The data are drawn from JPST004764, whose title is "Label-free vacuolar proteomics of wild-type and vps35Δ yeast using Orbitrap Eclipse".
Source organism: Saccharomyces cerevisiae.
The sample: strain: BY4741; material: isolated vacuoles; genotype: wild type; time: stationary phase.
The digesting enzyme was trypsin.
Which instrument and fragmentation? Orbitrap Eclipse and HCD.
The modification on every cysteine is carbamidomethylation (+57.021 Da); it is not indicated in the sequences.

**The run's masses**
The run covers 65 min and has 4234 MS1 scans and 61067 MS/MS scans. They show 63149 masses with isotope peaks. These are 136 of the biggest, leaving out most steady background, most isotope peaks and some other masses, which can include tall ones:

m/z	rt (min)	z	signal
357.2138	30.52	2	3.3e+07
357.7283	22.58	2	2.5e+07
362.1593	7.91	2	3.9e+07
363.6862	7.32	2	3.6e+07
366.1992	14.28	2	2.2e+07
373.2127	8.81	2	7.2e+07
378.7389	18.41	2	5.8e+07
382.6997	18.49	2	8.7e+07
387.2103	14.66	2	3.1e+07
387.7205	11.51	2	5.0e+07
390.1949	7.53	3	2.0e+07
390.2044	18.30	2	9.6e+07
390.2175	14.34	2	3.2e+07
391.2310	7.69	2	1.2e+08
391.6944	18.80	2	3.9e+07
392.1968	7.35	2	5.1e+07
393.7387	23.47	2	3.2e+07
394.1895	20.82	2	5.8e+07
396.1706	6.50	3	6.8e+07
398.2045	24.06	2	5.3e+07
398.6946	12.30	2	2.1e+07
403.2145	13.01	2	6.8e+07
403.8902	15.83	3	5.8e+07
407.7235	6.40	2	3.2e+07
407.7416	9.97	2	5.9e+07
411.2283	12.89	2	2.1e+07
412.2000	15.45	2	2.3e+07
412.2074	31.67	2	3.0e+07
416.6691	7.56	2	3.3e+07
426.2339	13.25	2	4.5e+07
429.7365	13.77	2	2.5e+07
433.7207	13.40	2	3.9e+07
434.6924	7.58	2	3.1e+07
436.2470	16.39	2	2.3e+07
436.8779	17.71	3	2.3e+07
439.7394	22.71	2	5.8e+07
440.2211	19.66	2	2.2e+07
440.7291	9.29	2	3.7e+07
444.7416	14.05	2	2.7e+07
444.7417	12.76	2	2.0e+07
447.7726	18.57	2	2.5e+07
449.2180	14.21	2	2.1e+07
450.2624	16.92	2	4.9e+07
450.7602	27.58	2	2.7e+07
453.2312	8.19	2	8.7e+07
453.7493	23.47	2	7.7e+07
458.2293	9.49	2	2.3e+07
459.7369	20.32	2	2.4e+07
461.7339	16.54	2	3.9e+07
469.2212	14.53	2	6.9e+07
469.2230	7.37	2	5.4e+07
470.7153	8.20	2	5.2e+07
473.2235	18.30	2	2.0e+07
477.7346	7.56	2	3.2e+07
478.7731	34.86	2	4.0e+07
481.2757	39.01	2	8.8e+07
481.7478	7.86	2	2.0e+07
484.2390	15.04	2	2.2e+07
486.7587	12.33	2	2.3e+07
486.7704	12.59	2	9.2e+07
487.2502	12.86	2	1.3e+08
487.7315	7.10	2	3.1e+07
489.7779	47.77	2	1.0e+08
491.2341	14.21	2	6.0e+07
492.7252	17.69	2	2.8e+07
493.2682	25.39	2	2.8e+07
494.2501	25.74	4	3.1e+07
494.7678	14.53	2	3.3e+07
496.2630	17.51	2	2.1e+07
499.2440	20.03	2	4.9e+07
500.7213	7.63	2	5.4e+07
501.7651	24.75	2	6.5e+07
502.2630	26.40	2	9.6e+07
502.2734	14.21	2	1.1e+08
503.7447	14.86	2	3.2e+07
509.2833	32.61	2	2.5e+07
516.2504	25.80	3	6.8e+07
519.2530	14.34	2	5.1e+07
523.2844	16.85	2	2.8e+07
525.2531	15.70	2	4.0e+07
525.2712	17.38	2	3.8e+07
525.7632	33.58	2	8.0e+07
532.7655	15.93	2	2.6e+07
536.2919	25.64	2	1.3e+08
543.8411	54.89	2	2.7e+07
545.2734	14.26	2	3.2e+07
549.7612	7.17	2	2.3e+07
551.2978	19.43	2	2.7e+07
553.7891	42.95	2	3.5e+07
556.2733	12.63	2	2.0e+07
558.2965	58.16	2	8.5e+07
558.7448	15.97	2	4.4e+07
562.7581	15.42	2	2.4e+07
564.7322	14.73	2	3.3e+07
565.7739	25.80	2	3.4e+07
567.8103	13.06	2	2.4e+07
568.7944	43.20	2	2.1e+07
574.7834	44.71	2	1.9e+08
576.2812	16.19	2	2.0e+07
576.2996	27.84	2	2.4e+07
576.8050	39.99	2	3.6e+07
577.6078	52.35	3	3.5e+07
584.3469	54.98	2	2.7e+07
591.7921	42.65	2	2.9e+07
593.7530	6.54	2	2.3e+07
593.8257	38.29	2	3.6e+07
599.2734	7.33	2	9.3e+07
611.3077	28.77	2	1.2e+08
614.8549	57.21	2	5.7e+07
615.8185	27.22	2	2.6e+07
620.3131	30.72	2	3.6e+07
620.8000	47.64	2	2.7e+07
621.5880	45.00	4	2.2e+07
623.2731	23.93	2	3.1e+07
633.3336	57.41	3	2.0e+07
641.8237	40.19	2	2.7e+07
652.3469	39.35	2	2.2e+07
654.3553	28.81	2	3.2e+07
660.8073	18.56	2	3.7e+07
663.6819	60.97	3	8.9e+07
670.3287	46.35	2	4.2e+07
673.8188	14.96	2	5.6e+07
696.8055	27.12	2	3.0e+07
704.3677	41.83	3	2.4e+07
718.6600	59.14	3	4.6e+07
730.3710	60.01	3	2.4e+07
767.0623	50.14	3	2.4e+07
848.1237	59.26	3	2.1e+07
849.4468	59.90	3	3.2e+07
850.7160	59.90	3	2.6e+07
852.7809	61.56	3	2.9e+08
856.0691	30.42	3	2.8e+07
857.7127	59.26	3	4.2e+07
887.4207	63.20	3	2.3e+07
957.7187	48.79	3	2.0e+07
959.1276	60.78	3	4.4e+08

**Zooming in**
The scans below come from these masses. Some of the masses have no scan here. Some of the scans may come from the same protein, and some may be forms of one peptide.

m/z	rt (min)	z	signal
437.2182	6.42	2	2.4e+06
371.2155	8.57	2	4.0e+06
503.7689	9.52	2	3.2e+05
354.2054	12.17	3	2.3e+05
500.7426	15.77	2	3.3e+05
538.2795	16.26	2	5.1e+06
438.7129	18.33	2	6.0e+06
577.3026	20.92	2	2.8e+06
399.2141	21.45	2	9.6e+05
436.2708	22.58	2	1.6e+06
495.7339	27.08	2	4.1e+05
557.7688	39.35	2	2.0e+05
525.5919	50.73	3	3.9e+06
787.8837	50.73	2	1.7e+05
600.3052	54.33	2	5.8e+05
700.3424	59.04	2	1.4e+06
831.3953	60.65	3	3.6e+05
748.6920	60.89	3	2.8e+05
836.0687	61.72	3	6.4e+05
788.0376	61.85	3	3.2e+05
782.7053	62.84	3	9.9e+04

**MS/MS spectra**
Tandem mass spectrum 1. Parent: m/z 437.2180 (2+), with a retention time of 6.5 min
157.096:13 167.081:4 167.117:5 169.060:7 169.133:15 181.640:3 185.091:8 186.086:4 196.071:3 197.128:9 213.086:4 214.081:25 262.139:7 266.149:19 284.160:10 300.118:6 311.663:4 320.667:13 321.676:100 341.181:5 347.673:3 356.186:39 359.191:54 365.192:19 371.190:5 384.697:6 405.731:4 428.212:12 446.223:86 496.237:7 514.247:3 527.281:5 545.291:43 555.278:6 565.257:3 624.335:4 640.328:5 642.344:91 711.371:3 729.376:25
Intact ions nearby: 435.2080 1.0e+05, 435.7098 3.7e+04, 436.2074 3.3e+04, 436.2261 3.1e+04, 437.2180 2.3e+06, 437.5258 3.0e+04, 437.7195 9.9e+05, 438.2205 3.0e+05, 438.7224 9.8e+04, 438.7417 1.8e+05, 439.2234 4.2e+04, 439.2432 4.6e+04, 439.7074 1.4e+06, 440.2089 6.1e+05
Annotation: 321.676: y6 2+ | 642.344: y6 | 446.223: y4 | 359.191: y3 | 545.291: y5 | 356.186: y7-H2O 2+ | 214.081: b3-H2O | 729.376: y7 | 266.149: int(SPV-H2O) | 365.192: y7 2+ | 169.133: int(PV-CO) | 157.096: int(SP-CO) | 428.212: b5 | 284.160: int(SPV) | 197.128: int(PV) | 185.091: int(SP) | 262.139: y2 | 496.237: int(PVSPD) | 300.118: int(SPD) | 341.181: y3-H2O | 527.281: y5-H2O | 371.190: int(SSPV) | 167.081: int(SP-H2O) | 624.335: y6-H2O | 213.086: int(PD) | 711.371: y7-H2O
Likeliest peptide: GSSPVSPDK (0.99)
From: Alpha-mannosidase (AMS1, P22855)

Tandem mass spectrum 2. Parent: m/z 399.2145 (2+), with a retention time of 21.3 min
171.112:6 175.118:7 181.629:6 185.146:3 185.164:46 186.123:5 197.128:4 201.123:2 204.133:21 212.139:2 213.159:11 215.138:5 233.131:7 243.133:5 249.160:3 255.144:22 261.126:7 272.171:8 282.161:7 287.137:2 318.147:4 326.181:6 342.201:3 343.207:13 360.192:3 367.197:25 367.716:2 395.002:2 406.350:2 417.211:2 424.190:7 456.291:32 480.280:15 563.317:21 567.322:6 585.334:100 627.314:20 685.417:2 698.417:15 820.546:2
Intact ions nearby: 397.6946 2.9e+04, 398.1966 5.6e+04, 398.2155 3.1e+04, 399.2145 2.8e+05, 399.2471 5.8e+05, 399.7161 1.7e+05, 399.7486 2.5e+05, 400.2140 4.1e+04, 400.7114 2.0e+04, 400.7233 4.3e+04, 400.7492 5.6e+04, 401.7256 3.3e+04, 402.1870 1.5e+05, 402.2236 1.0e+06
Annotation: 367.197: y3 | 204.133: y2 | 563.317: y5-CH4SO | 627.314: y5 | 480.280: y4 | 171.112: b2 | 186.123: y2-H2O | 318.147: b3
Likeliest peptide: GLM[Oxidation]LYGK (0.98)
From: Alpha-mannosidase (AMS1, P22855)

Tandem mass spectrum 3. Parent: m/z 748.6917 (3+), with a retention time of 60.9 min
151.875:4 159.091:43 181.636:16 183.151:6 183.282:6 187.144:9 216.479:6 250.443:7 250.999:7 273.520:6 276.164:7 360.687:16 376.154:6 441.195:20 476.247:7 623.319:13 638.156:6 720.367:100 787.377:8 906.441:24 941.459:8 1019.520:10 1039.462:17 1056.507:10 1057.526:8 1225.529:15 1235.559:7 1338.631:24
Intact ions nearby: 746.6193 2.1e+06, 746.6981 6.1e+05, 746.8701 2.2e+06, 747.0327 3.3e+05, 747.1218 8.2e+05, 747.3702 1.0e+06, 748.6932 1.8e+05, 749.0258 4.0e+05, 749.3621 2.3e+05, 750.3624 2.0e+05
Annotation: 720.367: y6 | 159.091: Imm-W | 906.441: y7 | 1338.631: b12 | 1039.462: b10 | 360.687: y6 2+ | 1225.529: b11 | 623.319: y5 | 1019.520: y8 | 476.247: y4 | 276.164: y2
Likeliest peptide: GIGNCHIDTAWLWPFAETR (0.90)
From: Alpha-mannosidase (AMS1, P22855)

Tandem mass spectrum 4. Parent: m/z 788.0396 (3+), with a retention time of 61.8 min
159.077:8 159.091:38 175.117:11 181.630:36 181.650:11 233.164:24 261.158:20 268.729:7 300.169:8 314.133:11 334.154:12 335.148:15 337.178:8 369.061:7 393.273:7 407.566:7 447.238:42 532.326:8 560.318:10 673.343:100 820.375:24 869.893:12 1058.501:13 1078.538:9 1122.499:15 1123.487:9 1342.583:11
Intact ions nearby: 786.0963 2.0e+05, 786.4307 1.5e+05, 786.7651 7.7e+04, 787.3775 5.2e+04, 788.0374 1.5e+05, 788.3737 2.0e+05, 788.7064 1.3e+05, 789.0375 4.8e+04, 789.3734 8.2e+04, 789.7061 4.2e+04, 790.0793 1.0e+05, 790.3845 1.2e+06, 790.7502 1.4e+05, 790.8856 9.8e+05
Annotation: 673.343: y5 | 447.238: b3 | 159.091: Imm-W | 233.164: a2 | 820.375: y6 | 261.158: b2 | 1122.499: y9 | 335.148: y2 | 1058.501: y9-CH4SO | 334.154: int(FW) | 175.117: y1 | 314.133: int(PDT) | 1342.583: y11 | 560.318: b4 | 300.169: int(WL) | 532.326: a4 | 337.178: y5 2+
Likeliest peptide: IFWLPDTFGYSSQM[Oxidation]PQLCR (0.99)
From: Alpha-mannosidase (AMS1, P22855)

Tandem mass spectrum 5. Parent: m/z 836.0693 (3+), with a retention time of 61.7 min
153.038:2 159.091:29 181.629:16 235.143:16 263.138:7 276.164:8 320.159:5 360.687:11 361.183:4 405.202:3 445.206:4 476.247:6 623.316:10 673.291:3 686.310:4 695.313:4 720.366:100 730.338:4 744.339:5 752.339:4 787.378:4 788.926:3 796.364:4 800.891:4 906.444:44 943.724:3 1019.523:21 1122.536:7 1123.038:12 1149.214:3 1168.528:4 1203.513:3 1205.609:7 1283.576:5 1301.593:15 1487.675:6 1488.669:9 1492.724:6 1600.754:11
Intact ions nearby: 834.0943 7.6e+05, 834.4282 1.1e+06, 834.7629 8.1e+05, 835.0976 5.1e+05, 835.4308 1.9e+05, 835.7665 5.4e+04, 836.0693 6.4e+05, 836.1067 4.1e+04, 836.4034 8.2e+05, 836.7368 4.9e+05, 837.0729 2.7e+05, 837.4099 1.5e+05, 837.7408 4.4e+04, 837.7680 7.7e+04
Against scan 3, this peptide measures about 262.13 Da heavier. Recurring here: scan 3's y2, y4, y5, y6, y6 2+, y7 and y8. Moved by the same mass: that scan's b10 to 1301.593 (b12 here), b11 to 1487.675 (b13 here), b12 to 1600.754 (b14 here).
Annotation: 720.366: y6 | 906.444: y7 | 159.091: Imm-W | 1019.523: y8 | 235.143: a2 | 1301.593: b12 | 1123.038: y19 2+ M+1 | 360.687: y6 2+ | 1600.754: b14 | 623.316: y5 | 1488.669: b13 M+1 | 276.164: y2 | 1205.609: y9 | 1122.536: y19 2+ | 263.138: b2 | 1492.724: y12 | 1487.675: b13 | 476.247: y4 | 320.159: b3 | 1283.576: b12-H2O | 744.339: b13 2+ | 800.891: b14 2+ | 445.206: int(PFAE)
Likeliest peptide: VYGIGNCHIDTAWLWPFAETR (0.99)
From: Alpha-mannosidase (AMS1, P22855)

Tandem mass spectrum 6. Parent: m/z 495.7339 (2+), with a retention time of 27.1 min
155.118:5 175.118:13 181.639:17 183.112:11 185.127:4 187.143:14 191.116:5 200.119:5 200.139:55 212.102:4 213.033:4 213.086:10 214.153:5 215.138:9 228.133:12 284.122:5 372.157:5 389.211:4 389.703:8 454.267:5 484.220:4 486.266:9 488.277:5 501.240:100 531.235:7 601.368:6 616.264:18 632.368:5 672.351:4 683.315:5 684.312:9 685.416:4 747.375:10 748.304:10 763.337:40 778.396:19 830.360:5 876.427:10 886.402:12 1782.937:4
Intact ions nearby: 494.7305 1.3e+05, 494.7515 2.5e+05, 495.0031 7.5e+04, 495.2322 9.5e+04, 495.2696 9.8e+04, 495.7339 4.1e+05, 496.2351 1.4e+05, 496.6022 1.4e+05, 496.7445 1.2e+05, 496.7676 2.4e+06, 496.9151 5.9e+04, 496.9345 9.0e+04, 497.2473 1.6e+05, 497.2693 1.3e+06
Annotation: 501.240: y4 | 200.139: a2 | 763.337: y6 | 616.264: y5 | 175.118: y1 | 228.133: b2 | 876.427: y7 | 213.086: int(DP) | 683.315: b6-H2O | 484.220: y4-NH3 | 212.102: int(PN)
Likeliest peptide: NLFDPNDR (0.99)
From: Alpha-mannosidase (AMS1, P22855)

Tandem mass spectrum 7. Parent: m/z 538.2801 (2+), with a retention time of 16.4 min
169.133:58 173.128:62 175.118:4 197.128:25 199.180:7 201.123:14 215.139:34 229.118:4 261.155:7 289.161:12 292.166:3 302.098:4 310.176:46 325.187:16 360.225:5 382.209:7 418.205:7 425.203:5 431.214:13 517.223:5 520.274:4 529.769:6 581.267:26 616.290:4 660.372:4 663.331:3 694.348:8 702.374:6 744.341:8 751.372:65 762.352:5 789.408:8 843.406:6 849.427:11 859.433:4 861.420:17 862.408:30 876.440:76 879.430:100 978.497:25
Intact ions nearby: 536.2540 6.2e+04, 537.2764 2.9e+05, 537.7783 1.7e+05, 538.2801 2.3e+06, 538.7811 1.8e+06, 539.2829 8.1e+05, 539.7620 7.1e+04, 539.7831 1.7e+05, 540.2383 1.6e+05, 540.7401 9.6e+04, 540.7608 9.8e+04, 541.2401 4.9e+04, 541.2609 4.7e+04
Annotation: 879.430: y7 | 751.372: y6 | 169.133: a2 | 862.408: y7-NH3 | 581.267: y4 | 978.497: y8 | 197.128: b2 | 861.420: y7-H2O | 325.187: b3 | 431.214: y7-H2O 2+ | 289.161: y2 | 694.348: y5 | 418.205: y3 | 382.209: b4 | 529.769: precursor-NH3 2+ | 175.118: y1
Likeliest peptide: PVQGIYENR (0.99)
From: Alpha-mannosidase (AMS1, P22855)

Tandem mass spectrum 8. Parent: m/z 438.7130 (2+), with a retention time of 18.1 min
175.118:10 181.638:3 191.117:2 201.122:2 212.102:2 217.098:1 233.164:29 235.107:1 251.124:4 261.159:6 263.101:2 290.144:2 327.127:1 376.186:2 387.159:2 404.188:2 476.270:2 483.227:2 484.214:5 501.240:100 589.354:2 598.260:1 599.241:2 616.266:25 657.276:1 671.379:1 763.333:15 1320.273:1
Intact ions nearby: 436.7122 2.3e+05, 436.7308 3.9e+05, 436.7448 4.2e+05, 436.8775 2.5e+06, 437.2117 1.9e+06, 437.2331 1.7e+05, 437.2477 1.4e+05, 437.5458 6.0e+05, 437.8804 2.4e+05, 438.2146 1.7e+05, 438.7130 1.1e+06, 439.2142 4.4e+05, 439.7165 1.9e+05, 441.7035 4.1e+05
Compared with scan 6, the neutral mass is about 114.04 Da lighter. The peaks in common include scan 6's y1, y4, y5 and y6.
Annotation: 501.240: y4 | 233.164: a2 | 616.266: y5 | 763.333: y6 | 175.118: y1 | 261.159: b2 | 484.214: y4-NH3 | 251.124: y4 2+ | 387.159: y3-NH3 | 212.102: int(PN) | 404.188: y3 | 599.241: y5-NH3 | 483.227: y4-H2O | 263.101: int(FD) | 290.144: y2 | 376.186: b3 | 235.107: int(FD-CO) | 598.260: y5-H2O | 327.127: int(DPN)
Likeliest peptide: LFDPNDR (0.99)
From: Alpha-mannosidase (AMS1, P22855)

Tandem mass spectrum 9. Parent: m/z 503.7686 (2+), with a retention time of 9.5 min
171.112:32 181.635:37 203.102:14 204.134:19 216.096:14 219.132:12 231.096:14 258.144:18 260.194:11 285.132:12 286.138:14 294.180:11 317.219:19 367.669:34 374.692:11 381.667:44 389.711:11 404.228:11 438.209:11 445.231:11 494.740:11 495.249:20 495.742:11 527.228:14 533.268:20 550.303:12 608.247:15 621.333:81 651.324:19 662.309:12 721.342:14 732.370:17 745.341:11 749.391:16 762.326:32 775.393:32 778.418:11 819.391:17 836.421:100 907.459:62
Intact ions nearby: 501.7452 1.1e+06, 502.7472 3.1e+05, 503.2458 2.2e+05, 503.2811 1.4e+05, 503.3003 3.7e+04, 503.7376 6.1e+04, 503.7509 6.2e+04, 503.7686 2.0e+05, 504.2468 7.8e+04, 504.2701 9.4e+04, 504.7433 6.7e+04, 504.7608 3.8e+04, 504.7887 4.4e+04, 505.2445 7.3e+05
Annotation: 836.421: y7 | 621.333: y5 | 907.459: y8 | 171.112: b2 | 495.249: precursor-NH3 2+ | 533.268: y4-NH3 | 258.144: b3 | 819.391: y7-NH3 | 732.370: y6-NH3 | 749.391: y6 | 216.096: int(SQ) | 404.228: y3-H2O | 294.180: y2 | 445.231: y8-H2O 2+
Likeliest peptide: VASQAQQFK (0.99)
From: Alpha-mannosidase (AMS1, P22855)

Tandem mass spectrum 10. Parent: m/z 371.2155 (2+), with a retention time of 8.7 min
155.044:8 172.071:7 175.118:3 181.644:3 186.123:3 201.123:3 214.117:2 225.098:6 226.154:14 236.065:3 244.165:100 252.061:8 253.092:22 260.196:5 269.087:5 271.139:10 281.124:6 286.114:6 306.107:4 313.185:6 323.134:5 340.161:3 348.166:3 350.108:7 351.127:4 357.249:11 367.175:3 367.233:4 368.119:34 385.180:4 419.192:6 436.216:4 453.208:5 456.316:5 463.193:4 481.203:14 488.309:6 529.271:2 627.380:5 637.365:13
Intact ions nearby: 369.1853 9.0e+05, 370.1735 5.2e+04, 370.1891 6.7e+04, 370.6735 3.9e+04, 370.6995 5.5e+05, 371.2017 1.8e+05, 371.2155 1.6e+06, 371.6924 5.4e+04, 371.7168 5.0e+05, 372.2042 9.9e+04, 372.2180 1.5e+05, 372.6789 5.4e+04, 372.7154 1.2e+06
Annotation: 244.165: y2 | 226.154: y2-H2O | 357.249: y3 | 271.139: int(GNV) | 155.044: b2-NH3 | 172.071: b2 | 286.114: b3 | 456.316: y4 | 269.087: b3-NH3 | 627.380: y6 | 385.180: b4 | 186.123: int(NV-CO) | 214.117: int(NV)
Likeliest peptide: NGNVIPK (0.99)
From: Alpha-mannosidase (AMS1, P22855)

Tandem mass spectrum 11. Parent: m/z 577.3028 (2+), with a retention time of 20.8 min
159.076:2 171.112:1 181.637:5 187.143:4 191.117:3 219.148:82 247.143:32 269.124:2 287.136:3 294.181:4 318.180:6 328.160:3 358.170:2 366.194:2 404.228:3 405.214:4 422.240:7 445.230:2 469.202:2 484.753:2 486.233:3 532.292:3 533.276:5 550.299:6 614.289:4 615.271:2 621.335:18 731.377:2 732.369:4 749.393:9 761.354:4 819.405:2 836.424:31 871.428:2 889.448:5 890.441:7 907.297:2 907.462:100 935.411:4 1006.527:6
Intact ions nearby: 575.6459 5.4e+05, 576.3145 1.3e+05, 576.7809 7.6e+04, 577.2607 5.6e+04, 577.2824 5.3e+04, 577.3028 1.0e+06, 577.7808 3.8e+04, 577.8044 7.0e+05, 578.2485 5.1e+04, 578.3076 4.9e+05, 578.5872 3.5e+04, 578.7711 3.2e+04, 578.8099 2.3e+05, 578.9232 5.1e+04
Relative to scan 9, the neutral mass is about 147.07 Da heavier. The peaks in common include scan 9's y2, y5, y6, y7 and y8. Shifted by that mass: scan 9's b2 to 318.180 (b3 here), b3 to 405.214 (b4 here).
Annotation: 907.462: y8 | 219.148: a2 | 247.143: b2 | 836.424: y7 | 621.335: y5 | 749.393: y6 | 422.240: y3 | 890.441: y8-NH3 | 1006.527: y9 | 318.180: b3 | 550.299: y4 | 533.276: b5 | 889.448: y8-H2O | 294.181: y2 | 732.369: b7 | 405.214: b4 | 404.228: y3-H2O | 328.160: int(QAQ) | 287.136: int(ASQ) | 445.230: y8-H2O 2+ | 358.170: int(ASQA) | 159.076: int(AS) | 269.124: int(ASQ-H2O) | 819.405: y7-NH3 | 171.112: int(VA)
Likeliest peptide: FVASQAQQFK (0.99)
From: Alpha-mannosidase (AMS1, P22855)

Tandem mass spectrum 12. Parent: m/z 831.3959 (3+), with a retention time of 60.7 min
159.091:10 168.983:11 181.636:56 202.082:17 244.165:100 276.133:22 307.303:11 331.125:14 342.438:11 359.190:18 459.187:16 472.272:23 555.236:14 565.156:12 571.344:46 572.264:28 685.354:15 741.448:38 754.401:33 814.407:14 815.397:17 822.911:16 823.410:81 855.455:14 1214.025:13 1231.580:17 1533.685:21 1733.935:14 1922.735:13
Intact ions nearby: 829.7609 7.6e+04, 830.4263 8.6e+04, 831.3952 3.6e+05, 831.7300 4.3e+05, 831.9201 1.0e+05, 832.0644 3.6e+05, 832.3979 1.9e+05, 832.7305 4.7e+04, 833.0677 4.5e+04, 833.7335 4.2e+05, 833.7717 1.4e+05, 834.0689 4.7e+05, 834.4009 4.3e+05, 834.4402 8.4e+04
Annotation: 244.165: y2 | 571.344: y5 | 741.448: y7 | 572.264: b5 | 472.272: y4 | 276.133: int(FQ) | 359.190: y3 | 202.082: b2 | 1231.580: y11 | 815.397: b7-NH3 | 459.187: b4 | 685.354: b6 | 331.125: b3 | 814.407: b7-H2O | 555.236: b5-NH3 | 159.091: Imm-W
Likeliest peptide: SNEQLLFQWDCSNEGIVIDPK (0.99)
From: Alpha-mannosidase (AMS1, P22855)

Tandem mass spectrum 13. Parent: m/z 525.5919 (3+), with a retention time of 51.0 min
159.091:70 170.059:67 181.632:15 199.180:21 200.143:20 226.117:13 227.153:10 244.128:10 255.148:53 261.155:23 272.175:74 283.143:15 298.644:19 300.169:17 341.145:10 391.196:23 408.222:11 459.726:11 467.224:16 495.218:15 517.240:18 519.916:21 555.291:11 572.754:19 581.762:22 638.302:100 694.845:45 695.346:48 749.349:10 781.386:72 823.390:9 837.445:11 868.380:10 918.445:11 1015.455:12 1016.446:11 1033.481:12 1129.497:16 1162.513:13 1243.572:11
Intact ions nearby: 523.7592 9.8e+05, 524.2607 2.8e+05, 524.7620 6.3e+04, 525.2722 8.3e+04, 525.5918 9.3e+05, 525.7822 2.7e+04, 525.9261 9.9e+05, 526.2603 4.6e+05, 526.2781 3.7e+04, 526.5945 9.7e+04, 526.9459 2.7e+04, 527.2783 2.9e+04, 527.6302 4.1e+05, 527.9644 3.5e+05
Annotation: 638.302: y10 2+ | 272.175: a2 | 781.386: y6 | 159.091: Imm-W | 695.346: y11 2+ M+1 | 694.845: y11 2+ | 261.155: y2 | 391.196: y6 2+ | 581.762: y9 2+ | 519.916: precursor-NH3 3+ | 572.754: y9-H2O 2+ | 517.240: y8 2+ | 300.169: b2 | 495.218: int(LEDH) | 1162.513: y9 | 1015.455: y8-H2O | 1033.481: y8 | 408.222: y3 | 459.726: y7 2+ | 1016.446: y8-NH3 | 555.291: y4 | 918.445: y7 | 244.128: y2-NH3
Likeliest peptide: WLLEDHPEFFNK (0.99)
From: Alpha-mannosidase (AMS1, P22855)

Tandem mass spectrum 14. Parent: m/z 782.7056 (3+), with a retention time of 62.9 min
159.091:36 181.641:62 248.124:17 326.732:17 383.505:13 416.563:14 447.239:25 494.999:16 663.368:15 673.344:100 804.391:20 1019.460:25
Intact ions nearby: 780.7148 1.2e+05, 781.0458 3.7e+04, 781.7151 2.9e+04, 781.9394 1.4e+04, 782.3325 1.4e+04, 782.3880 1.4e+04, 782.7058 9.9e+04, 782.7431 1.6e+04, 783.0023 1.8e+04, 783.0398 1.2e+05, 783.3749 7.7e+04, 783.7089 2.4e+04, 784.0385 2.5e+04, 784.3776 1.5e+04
Relative to scan 4, the neutral mass is about 16.00 Da lighter. The peaks in common include scan 4's b3 and y5. Shifted by that mass: that scan's y6 to 804.391.
Annotation: 673.344: y5 | 159.091: Imm-W | 447.239: b3 | 1019.460: y8 | 804.391: y6
Likeliest peptide: IFWLPDTFGYSSQMPQLCR (0.60); anything else (0.40)
From: Alpha-mannosidase (AMS1, P22855), if the peptide is right

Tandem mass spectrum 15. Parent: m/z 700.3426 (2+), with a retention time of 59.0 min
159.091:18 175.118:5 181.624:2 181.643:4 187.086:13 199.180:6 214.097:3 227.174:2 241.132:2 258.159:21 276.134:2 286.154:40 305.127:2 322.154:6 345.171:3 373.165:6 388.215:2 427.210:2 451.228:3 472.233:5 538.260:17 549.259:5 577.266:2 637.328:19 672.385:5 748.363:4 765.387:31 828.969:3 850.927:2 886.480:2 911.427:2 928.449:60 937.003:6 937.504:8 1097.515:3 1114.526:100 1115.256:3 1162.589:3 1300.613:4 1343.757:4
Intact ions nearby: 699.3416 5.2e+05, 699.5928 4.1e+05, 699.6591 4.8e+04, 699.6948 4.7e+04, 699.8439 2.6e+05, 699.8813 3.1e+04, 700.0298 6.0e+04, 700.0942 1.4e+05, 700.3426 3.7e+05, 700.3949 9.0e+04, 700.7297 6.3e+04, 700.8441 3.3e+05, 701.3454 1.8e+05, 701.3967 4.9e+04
Annotation: 1114.526: y8 | 928.449: y7 | 286.154: b2 | 765.387: y6 | 258.159: a2 | 637.328: y5 | 159.091: Imm-W | 538.260: y4 | 373.165: int(WW) | 472.233: b3 | 175.118: y1 | 549.259: y8-NH3 2+ | 1300.613: y9 | 748.363: y6-NH3 | 451.228: y3 | 345.171: int(WW-CO) | 911.427: y7-NH3
Likeliest peptide: VWWYQVSFER (0.99)
From: Alpha-mannosidase (AMS1, P22855)

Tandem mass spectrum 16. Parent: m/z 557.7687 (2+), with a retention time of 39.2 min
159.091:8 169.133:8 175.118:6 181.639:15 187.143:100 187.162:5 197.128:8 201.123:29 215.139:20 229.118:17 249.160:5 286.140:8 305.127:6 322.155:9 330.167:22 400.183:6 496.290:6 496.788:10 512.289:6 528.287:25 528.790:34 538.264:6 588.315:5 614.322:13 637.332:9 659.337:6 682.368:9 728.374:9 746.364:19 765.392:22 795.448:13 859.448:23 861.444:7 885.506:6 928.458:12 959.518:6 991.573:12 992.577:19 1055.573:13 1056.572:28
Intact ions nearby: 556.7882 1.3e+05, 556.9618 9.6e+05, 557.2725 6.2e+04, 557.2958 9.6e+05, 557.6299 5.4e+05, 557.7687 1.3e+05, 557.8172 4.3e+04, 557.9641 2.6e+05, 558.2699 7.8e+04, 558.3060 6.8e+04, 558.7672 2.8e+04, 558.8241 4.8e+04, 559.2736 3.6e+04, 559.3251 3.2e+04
Compared with scan 15, this peptide measures about 285.15 Da lighter. Recurring here: that scan's y1, y4, y5, y6 and y7.
Annotation: 765.392: y6 | 928.458: y7 | 637.332: y5 | 322.155: a2 | 159.091: Imm-W | 175.118: y1 | 538.264: y4
Likeliest peptide: WYQVSFER (0.90)
From: Alpha-mannosidase (AMS1, P22855)

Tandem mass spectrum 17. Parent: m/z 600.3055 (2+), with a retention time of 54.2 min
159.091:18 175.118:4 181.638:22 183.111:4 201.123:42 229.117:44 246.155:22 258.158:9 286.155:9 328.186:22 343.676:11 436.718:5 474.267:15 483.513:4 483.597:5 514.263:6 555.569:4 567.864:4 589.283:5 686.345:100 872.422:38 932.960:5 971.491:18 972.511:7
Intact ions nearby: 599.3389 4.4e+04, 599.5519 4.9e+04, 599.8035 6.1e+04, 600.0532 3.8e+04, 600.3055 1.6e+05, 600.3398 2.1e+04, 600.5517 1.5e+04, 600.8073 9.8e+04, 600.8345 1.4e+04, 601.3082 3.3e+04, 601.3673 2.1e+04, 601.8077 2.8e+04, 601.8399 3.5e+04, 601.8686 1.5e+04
Annotation: 686.345: y6 | 229.117: b2 | 201.123: a2 | 872.422: y7 | 246.155: y2 | 328.186: b3 | 159.091: Imm-W | 971.491: y8 | 474.267: y4 | 343.676: y6 2+ | 286.155: int(VW) | 258.158: int(VW-CO) | 514.263: b4 | 436.718: y7 2+ | 175.118: y1
Likeliest peptide: DIVWPDLDAR (0.99)
From: Alpha-mannosidase (AMS1, P22855)

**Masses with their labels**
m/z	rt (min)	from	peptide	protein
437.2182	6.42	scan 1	GSSPVSPDK	AMS1
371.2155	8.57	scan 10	NGNVIPK	AMS1
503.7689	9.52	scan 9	VASQAQQFK	AMS1
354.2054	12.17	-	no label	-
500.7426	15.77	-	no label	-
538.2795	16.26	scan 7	PVQGIYENR	AMS1
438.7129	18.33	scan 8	LFDPNDR	AMS1
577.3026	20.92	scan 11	FVASQAQQFK	AMS1
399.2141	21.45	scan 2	GLM[Oxidation]LYGK	AMS1
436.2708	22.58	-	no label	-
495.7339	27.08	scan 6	NLFDPNDR	AMS1
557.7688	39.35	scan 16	WYQVSFER	AMS1
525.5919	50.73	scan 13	WLLEDHPEFFNK	AMS1
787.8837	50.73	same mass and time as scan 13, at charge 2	WLLEDHPEFFNK	AMS1
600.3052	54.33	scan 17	DIVWPDLDAR	AMS1
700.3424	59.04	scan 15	VWWYQVSFER	AMS1
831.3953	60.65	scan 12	SNEQLLFQWDCSNEGIVIDPK	AMS1
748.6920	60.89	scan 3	GIGNCHIDTAWLWPFAETR	AMS1
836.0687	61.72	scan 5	VYGIGNCHIDTAWLWPFAETR	AMS1
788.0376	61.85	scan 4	IFWLPDTFGYSSQM[Oxidation]PQLCR	AMS1
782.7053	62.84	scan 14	IFWLPDTFGYSSQMPQLCR (uncertain)	AMS1, if the peptide is right

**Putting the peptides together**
- Scans 1, 2, 3, 4, 5, 6, 7, 8, 9, 10, 11, 12, 13, 15, 16 and 17: 16 peptides of Alpha-mannosidase (AMS1, P22855). These scans cover residues 14-22, 56-74, 123-143, 204-213, 248-255, 291-311, 333-354, 406-424, 494-500 and 525-531 of its 1083 residues. Scan 14 may belong here too.